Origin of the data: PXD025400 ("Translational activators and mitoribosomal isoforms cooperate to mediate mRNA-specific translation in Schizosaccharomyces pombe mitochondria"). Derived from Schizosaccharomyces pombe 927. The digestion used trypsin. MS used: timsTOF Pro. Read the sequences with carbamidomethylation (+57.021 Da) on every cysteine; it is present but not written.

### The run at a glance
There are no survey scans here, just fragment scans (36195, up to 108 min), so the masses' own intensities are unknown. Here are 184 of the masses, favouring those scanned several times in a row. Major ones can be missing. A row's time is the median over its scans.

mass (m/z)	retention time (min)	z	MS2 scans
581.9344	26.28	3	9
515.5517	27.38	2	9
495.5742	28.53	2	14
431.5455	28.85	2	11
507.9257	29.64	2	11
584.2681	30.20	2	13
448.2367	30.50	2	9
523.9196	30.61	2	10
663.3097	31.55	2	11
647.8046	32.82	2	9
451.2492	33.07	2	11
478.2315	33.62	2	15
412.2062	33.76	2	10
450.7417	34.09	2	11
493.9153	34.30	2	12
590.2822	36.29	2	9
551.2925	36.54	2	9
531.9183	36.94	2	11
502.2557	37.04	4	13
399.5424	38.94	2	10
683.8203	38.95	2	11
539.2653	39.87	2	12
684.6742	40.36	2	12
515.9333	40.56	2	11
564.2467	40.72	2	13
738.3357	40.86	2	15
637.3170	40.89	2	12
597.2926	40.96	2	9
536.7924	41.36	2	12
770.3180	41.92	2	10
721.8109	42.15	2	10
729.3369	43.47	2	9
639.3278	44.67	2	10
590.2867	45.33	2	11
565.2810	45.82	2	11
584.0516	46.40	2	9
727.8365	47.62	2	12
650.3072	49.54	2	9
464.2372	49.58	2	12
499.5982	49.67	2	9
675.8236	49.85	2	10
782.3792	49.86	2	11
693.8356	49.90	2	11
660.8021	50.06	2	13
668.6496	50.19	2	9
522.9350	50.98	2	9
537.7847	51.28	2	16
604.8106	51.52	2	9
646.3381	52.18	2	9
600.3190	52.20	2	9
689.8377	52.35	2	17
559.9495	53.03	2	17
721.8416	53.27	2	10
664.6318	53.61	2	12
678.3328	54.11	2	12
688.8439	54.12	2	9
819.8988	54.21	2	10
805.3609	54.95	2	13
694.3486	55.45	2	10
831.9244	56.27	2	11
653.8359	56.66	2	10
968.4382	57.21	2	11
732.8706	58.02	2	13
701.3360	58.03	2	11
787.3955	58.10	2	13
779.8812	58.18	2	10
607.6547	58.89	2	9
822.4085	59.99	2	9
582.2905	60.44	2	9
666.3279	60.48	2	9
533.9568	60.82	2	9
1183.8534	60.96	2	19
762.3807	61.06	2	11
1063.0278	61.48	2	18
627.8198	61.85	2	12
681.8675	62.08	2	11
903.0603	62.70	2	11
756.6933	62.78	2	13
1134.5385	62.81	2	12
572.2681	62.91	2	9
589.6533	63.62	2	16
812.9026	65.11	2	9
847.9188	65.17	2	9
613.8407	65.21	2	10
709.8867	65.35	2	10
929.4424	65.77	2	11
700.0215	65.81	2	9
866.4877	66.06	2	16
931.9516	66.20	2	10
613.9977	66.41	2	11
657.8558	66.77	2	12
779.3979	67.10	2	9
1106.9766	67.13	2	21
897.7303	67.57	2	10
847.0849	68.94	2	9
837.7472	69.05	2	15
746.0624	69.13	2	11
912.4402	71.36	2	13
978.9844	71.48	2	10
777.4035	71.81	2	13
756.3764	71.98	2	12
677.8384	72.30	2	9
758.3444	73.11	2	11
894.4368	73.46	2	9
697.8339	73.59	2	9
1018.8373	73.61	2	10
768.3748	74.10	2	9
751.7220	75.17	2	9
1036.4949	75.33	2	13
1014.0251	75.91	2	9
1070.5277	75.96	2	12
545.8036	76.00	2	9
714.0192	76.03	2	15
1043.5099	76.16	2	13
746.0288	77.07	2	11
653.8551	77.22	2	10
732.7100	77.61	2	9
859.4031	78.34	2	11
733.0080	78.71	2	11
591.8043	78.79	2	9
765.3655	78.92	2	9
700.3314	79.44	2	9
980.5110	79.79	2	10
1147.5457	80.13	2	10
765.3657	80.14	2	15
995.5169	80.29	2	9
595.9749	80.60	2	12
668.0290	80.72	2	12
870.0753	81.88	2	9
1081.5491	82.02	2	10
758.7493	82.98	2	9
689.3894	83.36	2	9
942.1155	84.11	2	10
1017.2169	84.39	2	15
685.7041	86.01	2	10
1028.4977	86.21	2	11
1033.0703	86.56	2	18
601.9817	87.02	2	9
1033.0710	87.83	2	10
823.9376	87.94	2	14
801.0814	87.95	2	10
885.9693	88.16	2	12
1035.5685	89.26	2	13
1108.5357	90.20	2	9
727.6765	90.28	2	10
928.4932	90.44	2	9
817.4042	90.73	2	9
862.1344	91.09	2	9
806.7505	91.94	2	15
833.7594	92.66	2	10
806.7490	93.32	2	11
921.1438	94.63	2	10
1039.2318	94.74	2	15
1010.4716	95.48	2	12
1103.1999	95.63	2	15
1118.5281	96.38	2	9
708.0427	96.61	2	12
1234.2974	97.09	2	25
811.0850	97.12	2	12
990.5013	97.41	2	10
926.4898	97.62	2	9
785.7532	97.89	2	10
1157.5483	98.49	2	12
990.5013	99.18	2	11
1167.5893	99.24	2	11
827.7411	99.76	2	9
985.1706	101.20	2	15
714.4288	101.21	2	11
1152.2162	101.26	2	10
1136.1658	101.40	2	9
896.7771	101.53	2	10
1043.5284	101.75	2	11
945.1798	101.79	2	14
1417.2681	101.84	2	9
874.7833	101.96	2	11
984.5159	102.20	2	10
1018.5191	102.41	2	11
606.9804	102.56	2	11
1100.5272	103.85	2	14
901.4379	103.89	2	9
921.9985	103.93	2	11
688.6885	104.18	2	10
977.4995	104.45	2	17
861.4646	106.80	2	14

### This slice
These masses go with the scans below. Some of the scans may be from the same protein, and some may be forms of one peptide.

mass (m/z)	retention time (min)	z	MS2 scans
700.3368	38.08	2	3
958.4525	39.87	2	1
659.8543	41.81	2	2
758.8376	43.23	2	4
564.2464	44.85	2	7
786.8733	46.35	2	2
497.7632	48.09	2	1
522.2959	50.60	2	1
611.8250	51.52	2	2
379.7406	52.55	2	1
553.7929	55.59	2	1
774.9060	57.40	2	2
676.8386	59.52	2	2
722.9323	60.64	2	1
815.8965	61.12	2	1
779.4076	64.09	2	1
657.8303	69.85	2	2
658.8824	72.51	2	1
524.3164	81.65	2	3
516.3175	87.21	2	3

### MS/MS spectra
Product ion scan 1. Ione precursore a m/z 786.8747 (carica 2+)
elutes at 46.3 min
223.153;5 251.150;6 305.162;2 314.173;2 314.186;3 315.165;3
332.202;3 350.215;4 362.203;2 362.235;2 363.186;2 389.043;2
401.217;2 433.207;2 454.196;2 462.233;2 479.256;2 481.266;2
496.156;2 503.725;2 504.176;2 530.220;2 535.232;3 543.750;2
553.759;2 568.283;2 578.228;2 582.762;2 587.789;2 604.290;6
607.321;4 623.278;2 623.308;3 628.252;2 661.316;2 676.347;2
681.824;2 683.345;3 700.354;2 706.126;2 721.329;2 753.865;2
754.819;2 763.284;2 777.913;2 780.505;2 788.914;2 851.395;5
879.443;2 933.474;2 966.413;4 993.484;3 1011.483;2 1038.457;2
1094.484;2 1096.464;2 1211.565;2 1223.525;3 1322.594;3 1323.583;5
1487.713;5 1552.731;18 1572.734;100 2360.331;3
Assigned peaks: y3 (433.21), y7 (851.40), y8 (966.41), y10 (1094.48), y11 (1223.53), y12 (1322.59), b2 (251.15), b3 (350.22), b4 (479.26), b6 (607.32), a2 (223.15), p (1572.73)
Assignment: HIVEGADMTSVEER
Match confidence: 90%
Runners-up: none close

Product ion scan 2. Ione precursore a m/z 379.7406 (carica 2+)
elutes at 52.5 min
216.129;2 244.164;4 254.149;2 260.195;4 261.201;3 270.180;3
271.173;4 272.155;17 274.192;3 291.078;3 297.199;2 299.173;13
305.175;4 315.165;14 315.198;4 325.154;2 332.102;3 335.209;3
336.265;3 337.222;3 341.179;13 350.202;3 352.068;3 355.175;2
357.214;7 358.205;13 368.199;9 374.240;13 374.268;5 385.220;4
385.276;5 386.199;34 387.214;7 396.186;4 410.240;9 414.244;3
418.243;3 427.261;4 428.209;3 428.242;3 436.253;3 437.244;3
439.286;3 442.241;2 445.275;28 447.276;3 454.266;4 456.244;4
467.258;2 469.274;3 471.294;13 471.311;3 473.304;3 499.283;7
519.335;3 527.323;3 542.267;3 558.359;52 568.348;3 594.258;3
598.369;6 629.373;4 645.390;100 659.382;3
Assigned peaks: y2 (260.20), y3 (374.24), y4 (445.28), y5 (558.36), y6 (645.39), b5 (499.28), y3-NH3 (357.21), y5-NH3²⁺ (271.17), a5 (471.29), internal LAN (299.17), internal SLAN (386.20)
Assignment: ISLANIK
Match confidence: 99%
Runners-up: none close

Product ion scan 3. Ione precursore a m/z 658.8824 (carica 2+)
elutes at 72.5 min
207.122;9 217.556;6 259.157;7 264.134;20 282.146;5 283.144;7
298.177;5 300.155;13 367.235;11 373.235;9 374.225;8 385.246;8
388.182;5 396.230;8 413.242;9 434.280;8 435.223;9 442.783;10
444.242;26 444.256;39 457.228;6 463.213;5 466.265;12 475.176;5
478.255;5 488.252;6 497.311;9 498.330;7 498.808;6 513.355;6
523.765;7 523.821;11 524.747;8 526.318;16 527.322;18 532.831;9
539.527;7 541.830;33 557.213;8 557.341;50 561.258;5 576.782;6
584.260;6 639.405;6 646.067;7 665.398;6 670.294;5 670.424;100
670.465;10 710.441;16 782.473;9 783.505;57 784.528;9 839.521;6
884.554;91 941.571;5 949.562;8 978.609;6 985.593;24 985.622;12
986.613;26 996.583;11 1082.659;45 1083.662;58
Assigned peaks: y4 (444.26), y5 (557.34), y6 (670.42), y7 (783.51), y8 (884.55), y8²⁺ (442.78), y9 (985.59), y10 (1082.66), y10²⁺ (541.83), y10-H2O²⁺ (532.83), internal PTT-H2O (282.15), internal PTT (300.16), internal PTTL (413.24), internal PTTLIL (639.41), y10 isotope (1083.66)
Assignment: AYPTTLILAPTR
Match confidence: 99%
Runners-up: none close

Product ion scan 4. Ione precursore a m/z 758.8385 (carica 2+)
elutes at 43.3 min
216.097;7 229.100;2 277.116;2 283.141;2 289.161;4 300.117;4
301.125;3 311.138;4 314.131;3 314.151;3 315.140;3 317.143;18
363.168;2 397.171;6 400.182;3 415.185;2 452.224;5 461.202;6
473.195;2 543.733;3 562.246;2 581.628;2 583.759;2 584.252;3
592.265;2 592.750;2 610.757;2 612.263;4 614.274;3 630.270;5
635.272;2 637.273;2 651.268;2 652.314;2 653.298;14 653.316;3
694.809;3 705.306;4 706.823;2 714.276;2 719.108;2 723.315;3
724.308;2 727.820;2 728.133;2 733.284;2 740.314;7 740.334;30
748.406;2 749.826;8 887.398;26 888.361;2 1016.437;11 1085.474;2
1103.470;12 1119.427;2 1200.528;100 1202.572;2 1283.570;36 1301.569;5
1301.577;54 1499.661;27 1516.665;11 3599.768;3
Assigned peaks: y3 (289.16), y4 (452.22), y6 (653.30), y7 (740.33), y8 (887.40), y9 (1016.44), y10 (1103.47), y11 (1200.53), y12 (1301.58), b2 (216.10), b3 (317.14), b6 (630.27), y10-H2O (1085.47), y10-NH3²⁺ (543.73), y12-H2O (1283.57), b3-NH3 (300.12), b4-NH3 (397.17), b6-H2O (612.26), p-H2O²⁺ (749.83), p (1516.67), internal EF (277.12), internal PSE (314.13), internal PSEF (461.20)
Assignment: SQTPSEFSSNYGGR
Match confidence: 99%
Runners-up: none close

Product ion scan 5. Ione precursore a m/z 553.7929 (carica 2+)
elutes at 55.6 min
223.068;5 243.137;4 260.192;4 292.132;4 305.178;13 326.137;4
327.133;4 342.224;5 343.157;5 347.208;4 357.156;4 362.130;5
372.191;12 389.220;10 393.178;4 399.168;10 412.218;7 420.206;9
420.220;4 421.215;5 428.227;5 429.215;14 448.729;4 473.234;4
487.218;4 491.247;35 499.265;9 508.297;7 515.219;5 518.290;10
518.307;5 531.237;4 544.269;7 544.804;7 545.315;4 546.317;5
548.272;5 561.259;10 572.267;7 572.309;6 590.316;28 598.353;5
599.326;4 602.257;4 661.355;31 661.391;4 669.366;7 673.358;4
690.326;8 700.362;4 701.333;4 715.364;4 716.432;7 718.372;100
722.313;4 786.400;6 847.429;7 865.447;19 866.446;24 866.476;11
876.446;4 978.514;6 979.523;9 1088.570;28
Assigned peaks: y3 (305.18), y4 (420.21), y5 (491.25), y6 (590.32), y7 (661.36), y8 (718.37), y9 (865.45), y10 (978.51), b3 (389.22), y5-H2O (473.23), y6-H2O (572.31), y8-H2O (700.36), y8-NH3 (701.33), y9-H2O (847.43), b3-NH3 (372.19), b4-H2O (428.23), b4-NH3 (429.22), b5-H2O (499.27), b6-NH3 (599.33), b7-H2O (669.37)
Assignment: QLFGAVADGTK
Match confidence: 99%
Runners-up: none close

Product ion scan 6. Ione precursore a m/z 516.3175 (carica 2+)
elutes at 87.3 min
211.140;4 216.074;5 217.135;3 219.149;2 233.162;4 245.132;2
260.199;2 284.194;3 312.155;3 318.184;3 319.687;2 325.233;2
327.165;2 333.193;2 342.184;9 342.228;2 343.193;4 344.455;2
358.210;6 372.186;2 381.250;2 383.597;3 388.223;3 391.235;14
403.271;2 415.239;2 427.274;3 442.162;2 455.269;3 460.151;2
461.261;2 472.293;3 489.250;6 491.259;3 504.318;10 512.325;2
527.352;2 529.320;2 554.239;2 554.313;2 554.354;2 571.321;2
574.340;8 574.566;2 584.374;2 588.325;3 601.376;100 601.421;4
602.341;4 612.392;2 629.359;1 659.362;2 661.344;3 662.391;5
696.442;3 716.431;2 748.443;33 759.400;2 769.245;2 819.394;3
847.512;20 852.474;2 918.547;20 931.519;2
Assigned peaks: y2 (260.20), y3 (391.24), y4 (504.32), y5 (601.38), y6 (748.44), y7 (847.51), y8 (918.55), b3 (284.19), internal IM-CO (217.14), internal IM (245.13), internal AVF (318.18), internal PIM (342.18), internal FPI (358.21), internal PIML (455.27), internal FPIM (489.25)
Assignment: IAVFPIMLK
Match confidence: 99%
Runners-up: none close

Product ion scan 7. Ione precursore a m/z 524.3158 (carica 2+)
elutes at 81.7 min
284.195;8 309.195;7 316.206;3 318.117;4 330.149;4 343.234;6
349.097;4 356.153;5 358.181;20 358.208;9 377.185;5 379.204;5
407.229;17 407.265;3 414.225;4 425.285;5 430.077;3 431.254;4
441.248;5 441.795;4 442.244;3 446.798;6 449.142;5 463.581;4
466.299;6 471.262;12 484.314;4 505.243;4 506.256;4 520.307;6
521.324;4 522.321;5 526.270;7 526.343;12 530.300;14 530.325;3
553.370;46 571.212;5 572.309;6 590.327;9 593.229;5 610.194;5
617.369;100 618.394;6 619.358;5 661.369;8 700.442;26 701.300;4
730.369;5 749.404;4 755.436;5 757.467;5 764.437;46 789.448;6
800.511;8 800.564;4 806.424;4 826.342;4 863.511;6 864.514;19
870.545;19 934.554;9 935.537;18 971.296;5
Against scan 6, this peptide measures about 16.00 Da heavier. Recurring here: that scan's b3. Shifted by that mass: scan 6's y3 to 407.23, y4 to 520.31, y5 to 617.37, y6 to 764.44, y7 to 863.51.
Assigned peaks: y3 (407.23), y4 (520.31), y5 (617.37), y6 (764.44), y7 (863.51), y8 (934.55), b3 (284.20), y3-CH4SO (343.23), y5-CH4SO (553.37), y6-CH4SO (700.44), y8-CH4SO (870.55), internal PIM(ox) (358.18), internal PIM(ox)L (471.26)
Assignment: IAVFPIM(ox)LK
Match confidence: 99%
Runners-up: none close

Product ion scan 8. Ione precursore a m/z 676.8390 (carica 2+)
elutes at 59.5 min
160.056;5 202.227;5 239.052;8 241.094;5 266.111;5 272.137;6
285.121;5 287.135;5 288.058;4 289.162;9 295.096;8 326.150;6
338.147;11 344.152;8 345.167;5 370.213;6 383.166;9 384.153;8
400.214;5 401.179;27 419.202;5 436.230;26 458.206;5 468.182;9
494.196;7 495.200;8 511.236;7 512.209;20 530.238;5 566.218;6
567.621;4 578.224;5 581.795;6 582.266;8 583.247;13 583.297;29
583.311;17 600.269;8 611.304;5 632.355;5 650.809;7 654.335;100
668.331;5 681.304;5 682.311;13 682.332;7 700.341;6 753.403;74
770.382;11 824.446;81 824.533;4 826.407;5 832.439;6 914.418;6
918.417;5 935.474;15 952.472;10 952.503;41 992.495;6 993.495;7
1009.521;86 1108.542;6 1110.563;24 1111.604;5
Assigned peaks: y2 (289.16), y3 (436.23), y4 (583.30), y5 (654.34), y6 (753.40), y7 (824.45), y8 (952.50), y9 (1009.52), y10 (1110.56), b4 (344.15), b5 (401.18), b7 (600.27), b9 (770.38), y2-NH3 (272.14), y3-NH3 (419.20), y8-NH3 (935.47), y9-NH3 (992.50), b4-H2O (326.15), b5-H2O (383.17), b5-NH3 (384.15), b6-NH3 (512.21), b7-H2O (582.27), b7-NH3 (583.25), b8-NH3 (682.31), p-NH3²⁺ (668.33), internal TGQ (287.14), y9-NH3 isotope (993.50)
Assignment: AGNTGQAVAFFNR
Match confidence: 99%
Runners-up: none close

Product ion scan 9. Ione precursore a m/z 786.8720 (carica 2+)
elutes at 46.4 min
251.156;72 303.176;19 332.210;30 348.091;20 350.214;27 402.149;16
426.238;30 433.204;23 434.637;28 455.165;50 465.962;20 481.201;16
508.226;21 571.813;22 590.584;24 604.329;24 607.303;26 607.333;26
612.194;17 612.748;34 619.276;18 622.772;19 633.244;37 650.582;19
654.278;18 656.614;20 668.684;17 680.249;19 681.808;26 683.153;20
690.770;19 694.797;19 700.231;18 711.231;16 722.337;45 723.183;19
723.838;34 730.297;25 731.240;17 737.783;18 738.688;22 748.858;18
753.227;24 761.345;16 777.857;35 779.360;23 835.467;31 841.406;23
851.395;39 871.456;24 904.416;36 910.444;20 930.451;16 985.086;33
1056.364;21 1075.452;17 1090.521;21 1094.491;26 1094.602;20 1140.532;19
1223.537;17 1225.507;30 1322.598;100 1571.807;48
The same precursor as scan 1 and at about the same time. Shared peaks include scan 1's b3, y3, y7, y10, y11 and y12.
Assigned peaks: y3 (433.20), y7 (851.40), y10 (1094.49), y11 (1223.54), y12 (1322.60), b3 (350.21), b7 (722.34), b11 (1140.53), b3-H2O (332.21), p-H2O²⁺ (777.86)
Assignment: HIVEGADMTSVEER
Match confidence: 90%
Runners-up: none close

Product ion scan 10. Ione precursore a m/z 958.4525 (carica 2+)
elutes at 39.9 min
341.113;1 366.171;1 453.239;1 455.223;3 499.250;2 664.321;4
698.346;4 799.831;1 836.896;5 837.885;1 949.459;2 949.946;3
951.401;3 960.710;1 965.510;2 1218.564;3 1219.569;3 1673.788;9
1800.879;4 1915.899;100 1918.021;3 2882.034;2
Assigned peaks: y6 (664.32), y9 (951.40), y12 (1218.56), y18²⁺ (836.90), y19 (1800.88), b5 (499.25), b8 (698.35), b11 (965.51), p-H2O²⁺ (949.46), p-NH3²⁺ (949.95), p (1915.90), internal PSAGAA (455.22), y12 isotope (1219.57)
Assignment: DKPSAGAAPAVGDDESVSSR
Match confidence: 90%
Runners-up: none close

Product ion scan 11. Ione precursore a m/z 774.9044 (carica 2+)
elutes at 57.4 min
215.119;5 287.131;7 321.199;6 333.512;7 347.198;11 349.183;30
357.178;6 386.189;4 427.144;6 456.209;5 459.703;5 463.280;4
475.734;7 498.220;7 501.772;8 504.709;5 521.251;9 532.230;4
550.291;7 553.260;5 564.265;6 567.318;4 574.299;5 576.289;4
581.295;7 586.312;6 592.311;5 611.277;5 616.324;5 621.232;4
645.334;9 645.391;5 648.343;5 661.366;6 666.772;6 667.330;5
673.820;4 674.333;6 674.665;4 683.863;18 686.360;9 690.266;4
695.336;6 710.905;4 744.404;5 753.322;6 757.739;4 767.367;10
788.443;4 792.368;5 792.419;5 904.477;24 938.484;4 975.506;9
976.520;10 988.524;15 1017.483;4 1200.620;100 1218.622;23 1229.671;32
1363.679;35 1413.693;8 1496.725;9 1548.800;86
Assigned peaks: y3 (347.20), y8 (904.48), y9 (975.51), y11 (1200.62), y12 (1363.68), b3 (349.18), b5 (574.30), b6 (645.33), y11-NH3²⁺ (592.31), y12-NH3²⁺ (673.82), p (1548.80)
Assignment: GKYPQASEILDATR
Match confidence: 90%
Runners-up: none close

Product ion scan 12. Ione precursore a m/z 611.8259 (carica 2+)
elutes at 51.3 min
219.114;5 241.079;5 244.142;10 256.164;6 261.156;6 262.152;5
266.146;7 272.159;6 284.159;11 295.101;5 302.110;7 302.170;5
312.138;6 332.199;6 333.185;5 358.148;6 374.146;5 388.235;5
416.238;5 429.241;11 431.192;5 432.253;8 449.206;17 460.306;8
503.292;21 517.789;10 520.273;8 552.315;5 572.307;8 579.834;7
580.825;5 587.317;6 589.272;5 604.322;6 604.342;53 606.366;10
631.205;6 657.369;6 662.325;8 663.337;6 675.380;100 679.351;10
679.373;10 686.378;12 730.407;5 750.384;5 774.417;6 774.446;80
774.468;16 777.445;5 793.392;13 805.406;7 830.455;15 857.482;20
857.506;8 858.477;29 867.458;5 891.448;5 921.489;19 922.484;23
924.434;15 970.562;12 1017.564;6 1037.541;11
Assigned peaks: y2 (262.15), y3 (333.19), y4 (432.25), y5 (503.29), y6 (604.34), y7 (675.38), y8 (774.45), y9 (921.49), y10²⁺ (517.79), b3 (302.17), b4 (449.21), y2-H2O (244.14), y6-NH3 (587.32), y7-H2O (657.37), y9-CH4SO (857.48), y10-CH4SO (970.56), b3-H2O (284.16), b4-H2O (431.19), internal VAT (272.16)
Assignment: TSIM(ox)VATAVASR
Match confidence: 99%
Runners-up: none close

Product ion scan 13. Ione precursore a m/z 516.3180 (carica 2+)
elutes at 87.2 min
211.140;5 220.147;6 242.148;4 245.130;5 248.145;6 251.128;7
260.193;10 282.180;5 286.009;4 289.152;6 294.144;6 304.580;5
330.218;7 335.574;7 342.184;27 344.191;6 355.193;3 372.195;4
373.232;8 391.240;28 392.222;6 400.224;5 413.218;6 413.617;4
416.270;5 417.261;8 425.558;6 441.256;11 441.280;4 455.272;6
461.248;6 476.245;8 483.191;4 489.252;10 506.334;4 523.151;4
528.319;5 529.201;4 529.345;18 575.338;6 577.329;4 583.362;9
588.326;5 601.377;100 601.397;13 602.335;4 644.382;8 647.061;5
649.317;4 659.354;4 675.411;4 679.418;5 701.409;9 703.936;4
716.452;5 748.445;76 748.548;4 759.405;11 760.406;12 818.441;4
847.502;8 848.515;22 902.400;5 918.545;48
The same precursor as scan 6 and at about the same time. The peaks in common include scan 6's y2, y3, y5, y6, y7 and y8.
Assigned peaks: y2 (260.19), y3 (391.24), y5 (601.38), y6 (748.45), y7 (847.50), y8 (918.55), b5 (528.32), internal FP (245.13), internal PIM (342.18), internal PIML (455.27), internal FPIM (489.25)
Assignment: IAVFPIMLK
Match confidence: 99%
Runners-up: none close

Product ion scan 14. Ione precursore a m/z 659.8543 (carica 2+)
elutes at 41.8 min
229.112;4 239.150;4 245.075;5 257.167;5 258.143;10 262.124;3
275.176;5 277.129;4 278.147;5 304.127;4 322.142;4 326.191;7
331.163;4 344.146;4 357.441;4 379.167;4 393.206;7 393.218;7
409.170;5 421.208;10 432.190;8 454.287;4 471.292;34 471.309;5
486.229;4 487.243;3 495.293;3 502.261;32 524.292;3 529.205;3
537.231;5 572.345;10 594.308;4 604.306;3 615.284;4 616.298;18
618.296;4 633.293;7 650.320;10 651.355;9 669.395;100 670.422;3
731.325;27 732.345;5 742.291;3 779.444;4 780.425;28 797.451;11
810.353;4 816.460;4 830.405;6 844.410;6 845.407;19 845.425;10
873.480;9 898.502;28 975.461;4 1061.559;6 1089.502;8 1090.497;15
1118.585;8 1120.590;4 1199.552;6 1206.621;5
Assigned peaks: y2 (275.18), y4 (471.29), y5 (572.35), y6 (669.40), y7 (797.45), y8 (898.50), y9 (1061.56), y10 (1118.59), b3 (258.14), b4 (421.21), b6 (650.32), y6-H2O²⁺ (326.19), y7-H2O (779.44), y7-NH3 (780.43), y11-H2O²⁺ (594.31), b6-NH3 (633.29), b8-H2O (830.41), internal GYT (322.14), internal SGYT (409.17)
Assignment: LSGYTQPTPVQK
Match confidence: 99%
Runners-up: none close

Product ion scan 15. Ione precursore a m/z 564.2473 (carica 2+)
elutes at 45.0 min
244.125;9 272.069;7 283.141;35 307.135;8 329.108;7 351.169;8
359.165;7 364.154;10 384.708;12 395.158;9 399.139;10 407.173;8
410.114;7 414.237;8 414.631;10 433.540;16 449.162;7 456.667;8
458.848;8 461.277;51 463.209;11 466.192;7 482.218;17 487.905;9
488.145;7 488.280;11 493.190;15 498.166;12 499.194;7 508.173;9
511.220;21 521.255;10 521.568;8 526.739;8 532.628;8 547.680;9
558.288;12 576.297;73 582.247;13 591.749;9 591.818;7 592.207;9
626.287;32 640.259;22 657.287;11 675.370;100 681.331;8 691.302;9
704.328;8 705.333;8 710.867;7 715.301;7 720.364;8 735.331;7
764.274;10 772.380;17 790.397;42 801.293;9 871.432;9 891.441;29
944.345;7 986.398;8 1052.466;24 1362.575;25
Assigned peaks: -
Assignment: no confident match

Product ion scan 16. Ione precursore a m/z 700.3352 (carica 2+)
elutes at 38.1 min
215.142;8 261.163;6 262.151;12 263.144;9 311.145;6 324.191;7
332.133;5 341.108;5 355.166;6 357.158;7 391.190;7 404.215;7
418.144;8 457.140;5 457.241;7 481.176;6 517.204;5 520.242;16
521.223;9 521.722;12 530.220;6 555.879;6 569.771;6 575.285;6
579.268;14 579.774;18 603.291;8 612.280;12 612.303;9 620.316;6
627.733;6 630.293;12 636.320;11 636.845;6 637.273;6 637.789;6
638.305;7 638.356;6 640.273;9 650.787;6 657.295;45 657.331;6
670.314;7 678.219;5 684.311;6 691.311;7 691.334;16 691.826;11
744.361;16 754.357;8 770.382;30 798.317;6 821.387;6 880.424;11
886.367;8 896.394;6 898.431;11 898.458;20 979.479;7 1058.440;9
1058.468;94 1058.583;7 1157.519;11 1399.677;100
Assigned peaks: y2 (262.15), y3 (391.19), y4 (520.24), y5 (657.30), y6 (770.38), y7 (898.43), y8 (1058.47), y9 (1157.52), y9²⁺ (579.27), b5 (630.29), b7 (880.42), b9²⁺ (569.77), y5-NH3 (640.27), y8-NH3²⁺ (521.22), b3-H2O (324.19), b5-H2O (612.28), a2 (215.14), p-H2O²⁺ (691.33), p-NH3²⁺ (691.83), y9²⁺ isotope (579.77)
Assignment: ELVCQIHEESR
Match confidence: 99%
Runners-up: none close

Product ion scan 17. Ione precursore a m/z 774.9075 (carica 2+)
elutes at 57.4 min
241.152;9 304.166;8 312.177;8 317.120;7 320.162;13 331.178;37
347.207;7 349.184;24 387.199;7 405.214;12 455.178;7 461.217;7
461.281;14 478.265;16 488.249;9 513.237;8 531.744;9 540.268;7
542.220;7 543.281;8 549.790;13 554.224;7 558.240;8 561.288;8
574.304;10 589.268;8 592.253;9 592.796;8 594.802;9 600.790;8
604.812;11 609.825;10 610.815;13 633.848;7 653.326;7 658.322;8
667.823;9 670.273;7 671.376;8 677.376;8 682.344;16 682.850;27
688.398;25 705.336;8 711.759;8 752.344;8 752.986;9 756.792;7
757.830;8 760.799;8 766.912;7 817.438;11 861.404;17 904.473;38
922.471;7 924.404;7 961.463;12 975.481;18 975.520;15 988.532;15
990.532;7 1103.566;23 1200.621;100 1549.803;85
Same precursor as scan 11 and at about the same time. The peaks in common include scan 11's b3, b5, y3, y8, y9 and y11.
Assigned peaks: y3 (347.21), y6 (688.40), y7 (817.44), y8 (904.47), y9 (975.52), y10 (1103.57), y11 (1200.62), y12²⁺ (682.34), b3 (349.18), b5 (574.30), b8 (861.40), y6-NH3 (671.38), y10-H2O²⁺ (543.28), b3-H2O (331.18), b11-H2O²⁺ (592.80), y12²⁺ isotope (682.85)
Assignment: GKYPQASEILDATR
Match confidence: 99%
Runners-up: none close

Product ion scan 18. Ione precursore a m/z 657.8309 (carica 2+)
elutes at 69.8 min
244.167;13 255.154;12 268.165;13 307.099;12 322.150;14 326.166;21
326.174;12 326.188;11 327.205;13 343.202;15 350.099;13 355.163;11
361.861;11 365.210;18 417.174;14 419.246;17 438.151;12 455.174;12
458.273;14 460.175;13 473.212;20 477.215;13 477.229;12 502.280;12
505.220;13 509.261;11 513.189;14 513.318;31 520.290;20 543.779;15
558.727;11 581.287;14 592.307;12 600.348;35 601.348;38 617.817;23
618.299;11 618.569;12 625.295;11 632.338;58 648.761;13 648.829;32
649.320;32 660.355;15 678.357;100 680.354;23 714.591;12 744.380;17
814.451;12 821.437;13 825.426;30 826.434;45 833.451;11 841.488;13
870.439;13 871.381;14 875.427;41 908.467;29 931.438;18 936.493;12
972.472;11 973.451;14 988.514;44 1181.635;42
Assigned peaks: y3 (419.25), y4 (520.29), y6 (678.36), y7 (825.43), y8 (972.47), b3 (343.20), y4-H2O (502.28), y6-H2O (660.36), y8-CH4SO (908.47), b3-NH3 (326.17), b4-NH3 (473.21), p-H2O²⁺ (648.83), p-NH3²⁺ (649.32)
Assignment: QTLM(ox)FSATFPR
Match confidence: 99%
Runners-up: none close

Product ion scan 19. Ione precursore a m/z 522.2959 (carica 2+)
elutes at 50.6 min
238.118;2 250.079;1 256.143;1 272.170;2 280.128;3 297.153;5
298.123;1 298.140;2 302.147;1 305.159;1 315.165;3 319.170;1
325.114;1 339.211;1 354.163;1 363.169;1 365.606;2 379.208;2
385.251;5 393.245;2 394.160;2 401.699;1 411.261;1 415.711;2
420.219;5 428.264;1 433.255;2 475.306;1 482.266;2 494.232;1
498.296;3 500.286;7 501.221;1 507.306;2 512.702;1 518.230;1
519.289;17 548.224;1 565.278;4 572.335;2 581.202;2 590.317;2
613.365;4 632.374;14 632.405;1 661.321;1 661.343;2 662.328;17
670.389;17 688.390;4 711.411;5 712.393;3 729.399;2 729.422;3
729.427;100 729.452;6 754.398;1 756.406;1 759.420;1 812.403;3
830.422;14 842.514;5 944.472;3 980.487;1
Assigned peaks: y3 (319.17), y4 (420.22), y5 (519.29), y6 (632.37), y7 (729.43), y8 (842.51), b3 (315.17), y3-NH3 (302.15), y7-H2O (711.41), y7-NH3 (712.39), b3-H2O (297.15), b3-NH3 (298.14), internal SIPI (411.26)
Assignment: NSIPIVTSGR
Match confidence: 99%
Runners-up: none close

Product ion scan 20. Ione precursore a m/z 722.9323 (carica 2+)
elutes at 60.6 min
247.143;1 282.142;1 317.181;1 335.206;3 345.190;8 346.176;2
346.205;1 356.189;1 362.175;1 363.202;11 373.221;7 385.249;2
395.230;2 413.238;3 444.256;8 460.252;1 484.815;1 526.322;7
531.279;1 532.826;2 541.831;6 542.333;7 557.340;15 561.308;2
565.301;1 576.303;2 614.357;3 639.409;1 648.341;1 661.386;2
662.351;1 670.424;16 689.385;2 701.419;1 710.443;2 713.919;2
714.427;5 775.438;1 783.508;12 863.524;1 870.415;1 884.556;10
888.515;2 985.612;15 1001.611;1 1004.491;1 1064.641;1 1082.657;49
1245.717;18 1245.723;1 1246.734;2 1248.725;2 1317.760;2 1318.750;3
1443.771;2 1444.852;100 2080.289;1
Compared with scan 3, the neutral mass is about 128.10 Da heavier. Shared peaks include that scan's y4, y5, y6, y7, y8, y9, y10 and y10²⁺.
Assigned peaks: y3 (373.22), y4 (444.26), y5 (557.34), y6 (670.42), y7 (783.51), y8 (884.56), y9 (985.61), y10 (1082.66), y10²⁺ (541.83), y11 (1245.72), b3 (363.20), b4 (460.25), b5 (561.31), b6 (662.35), b7 (775.44), b8 (888.52), b9 (1001.61), y3-NH3 (356.19), y10-H2O (1064.64), y10-H2O²⁺ (532.83), y11-H2O²⁺ (614.36), b3-H2O (345.19), b3-NH3 (346.18), a3 (335.21), p-H2O²⁺ (713.92), p (1444.85), internal PTTL (413.24), internal PTTLI (526.32), internal PTTLIL (639.41), y10²⁺ isotope (542.33)
Assignment: KAYPTTLILAPTR
Match confidence: 99%
Runners-up: none close

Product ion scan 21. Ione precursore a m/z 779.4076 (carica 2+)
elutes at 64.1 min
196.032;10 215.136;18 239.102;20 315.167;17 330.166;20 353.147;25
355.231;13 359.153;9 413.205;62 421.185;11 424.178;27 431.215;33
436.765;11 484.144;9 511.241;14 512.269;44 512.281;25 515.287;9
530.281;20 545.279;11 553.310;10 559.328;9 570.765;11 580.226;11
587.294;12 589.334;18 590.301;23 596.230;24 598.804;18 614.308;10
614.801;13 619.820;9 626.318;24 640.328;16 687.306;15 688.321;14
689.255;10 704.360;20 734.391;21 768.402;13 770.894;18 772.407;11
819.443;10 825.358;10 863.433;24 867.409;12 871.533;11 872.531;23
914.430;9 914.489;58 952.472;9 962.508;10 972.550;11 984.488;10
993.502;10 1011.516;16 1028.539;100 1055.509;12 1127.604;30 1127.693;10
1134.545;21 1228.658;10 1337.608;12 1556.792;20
Assigned peaks: y5 (589.33), y6 (704.36), y8 (914.49), y9 (1028.54), y10 (1127.60), y11 (1228.66), b3 (330.17), b4 (431.22), b5 (530.28), y9-NH3 (1011.52), b4-H2O (413.21), b5-H2O (512.27), b6-H2O (626.32), b9-NH3 (952.47), p-NH3²⁺ (770.89), internal TVN (315.17), internal PIDSNL (640.33)
Assignment: TDITVNPIDSNLQK
Match confidence: 90%
Runners-up: none close

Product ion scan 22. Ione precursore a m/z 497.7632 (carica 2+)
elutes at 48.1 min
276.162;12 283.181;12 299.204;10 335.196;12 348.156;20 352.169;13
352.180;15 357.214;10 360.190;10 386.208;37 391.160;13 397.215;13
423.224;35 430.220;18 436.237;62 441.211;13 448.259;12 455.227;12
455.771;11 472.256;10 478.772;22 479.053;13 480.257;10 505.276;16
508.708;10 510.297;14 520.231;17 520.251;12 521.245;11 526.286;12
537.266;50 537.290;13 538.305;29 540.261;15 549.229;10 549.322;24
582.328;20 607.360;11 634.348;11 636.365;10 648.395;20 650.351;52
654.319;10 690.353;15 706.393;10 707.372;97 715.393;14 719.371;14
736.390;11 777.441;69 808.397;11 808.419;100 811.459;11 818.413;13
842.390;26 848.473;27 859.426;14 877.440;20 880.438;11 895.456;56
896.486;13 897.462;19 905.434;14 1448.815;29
Assigned peaks: y3 (423.22), y4 (537.27), y5 (650.35), y6 (707.37), y7 (808.42), y8 (895.46), b7 (719.37), y6-NH3 (690.35), y8-H2O (877.44), internal NFE (391.16)
Assignment: VSTGINFEK
Match confidence: 99%
Runners-up: none close
Probable second peptide in the scan: FAEVITTSK (2+, m/z 498.27): b3 (348.16), y4 (436.24), y5 (549.32), y6 (648.40), y7 (777.44), y8 (848.47)

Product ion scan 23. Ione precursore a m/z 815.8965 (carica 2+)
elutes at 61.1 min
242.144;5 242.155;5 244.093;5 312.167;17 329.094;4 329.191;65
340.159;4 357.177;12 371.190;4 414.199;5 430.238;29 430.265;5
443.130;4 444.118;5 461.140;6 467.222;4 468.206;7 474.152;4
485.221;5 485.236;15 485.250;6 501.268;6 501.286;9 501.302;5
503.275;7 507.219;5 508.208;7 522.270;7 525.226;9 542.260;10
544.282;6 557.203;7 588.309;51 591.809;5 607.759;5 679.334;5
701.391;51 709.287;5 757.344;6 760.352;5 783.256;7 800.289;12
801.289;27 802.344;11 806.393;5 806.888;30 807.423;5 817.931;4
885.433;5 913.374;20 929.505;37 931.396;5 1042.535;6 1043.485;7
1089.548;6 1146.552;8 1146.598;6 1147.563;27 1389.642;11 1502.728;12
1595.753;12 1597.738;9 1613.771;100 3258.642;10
Assigned peaks: y3 (329.19), y4 (430.24), y5 (501.29), y6 (588.31), y7 (701.39), y9 (929.51), y10 (1089.55), y11 (1146.55), y13 (1389.64), y14 (1502.73), b3 (357.18), b4 (485.24), b5 (542.26), b9 (1043.49), y3-NH3 (312.17), b4-H2O (467.22), b4-NH3 (468.21), b5-NH3 (525.23), b7-NH3 (800.29), b8-NH3 (913.37), p-H2O²⁺ (806.89), internal DQ (244.09), internal IDQG (414.20)
Assignment: QIDQGCDLLSATPGR
Match confidence: 99%
Runners-up: none close

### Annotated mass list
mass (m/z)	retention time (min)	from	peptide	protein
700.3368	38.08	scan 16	ELVCQIHEESR	ded1
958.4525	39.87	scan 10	DKPSAGAAPAVGDDESVSSR	ded1
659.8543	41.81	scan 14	LSGYTQPTPVQK	ded1
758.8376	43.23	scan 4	SQTPSEFSSNYGGR	ded1
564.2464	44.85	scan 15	unknown	-
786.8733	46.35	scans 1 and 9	HIVEGADMTSVEER	ded1
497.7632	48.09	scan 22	VSTGINFEK	ded1
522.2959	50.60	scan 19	NSIPIVTSGR	ded1
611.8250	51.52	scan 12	TSIM(ox)VATAVASR	ded1
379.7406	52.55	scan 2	ISLANIK	ded1
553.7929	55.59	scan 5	QLFGAVADGTK	ded1
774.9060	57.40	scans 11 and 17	GKYPQASEILDATR	oxa102
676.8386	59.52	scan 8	AGNTGQAVAFFNR	ded1
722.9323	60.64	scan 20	KAYPTTLILAPTR	ded1
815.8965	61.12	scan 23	QIDQGCDLLSATPGR	ded1
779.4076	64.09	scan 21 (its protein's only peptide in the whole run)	TDITVNPIDSNLQK	taf2 (rests on one peptide)
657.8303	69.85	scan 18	QTLM(ox)FSATFPR	ded1
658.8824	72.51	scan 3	AYPTTLILAPTR	ded1
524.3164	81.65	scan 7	IAVFPIM(ox)LK	oxa102
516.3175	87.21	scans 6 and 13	IAVFPIMLK	oxa102

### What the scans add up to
- Scans 1, 2, 3, 4, 5, 8, 9, 10, 12, 14, 16, 18, 19, 20, 22 and 23: 15 peptides of ATP-dependent RNA helicase ded1 (ded1, O13370). These scans cover residues 37-56, 61-74, 133-152, 186-207, 253-276, 301-315, 325-331, 352-376, 481-492 and 524-536 of its 636 residues.
- Scans 6, 7, 11, 13 and 17: 2 peptides of Mitochondrial inner membrane protein oxa1-2 (oxa102, O43092). These scans cover residues 128-136 and 352-365 of its 409 residues.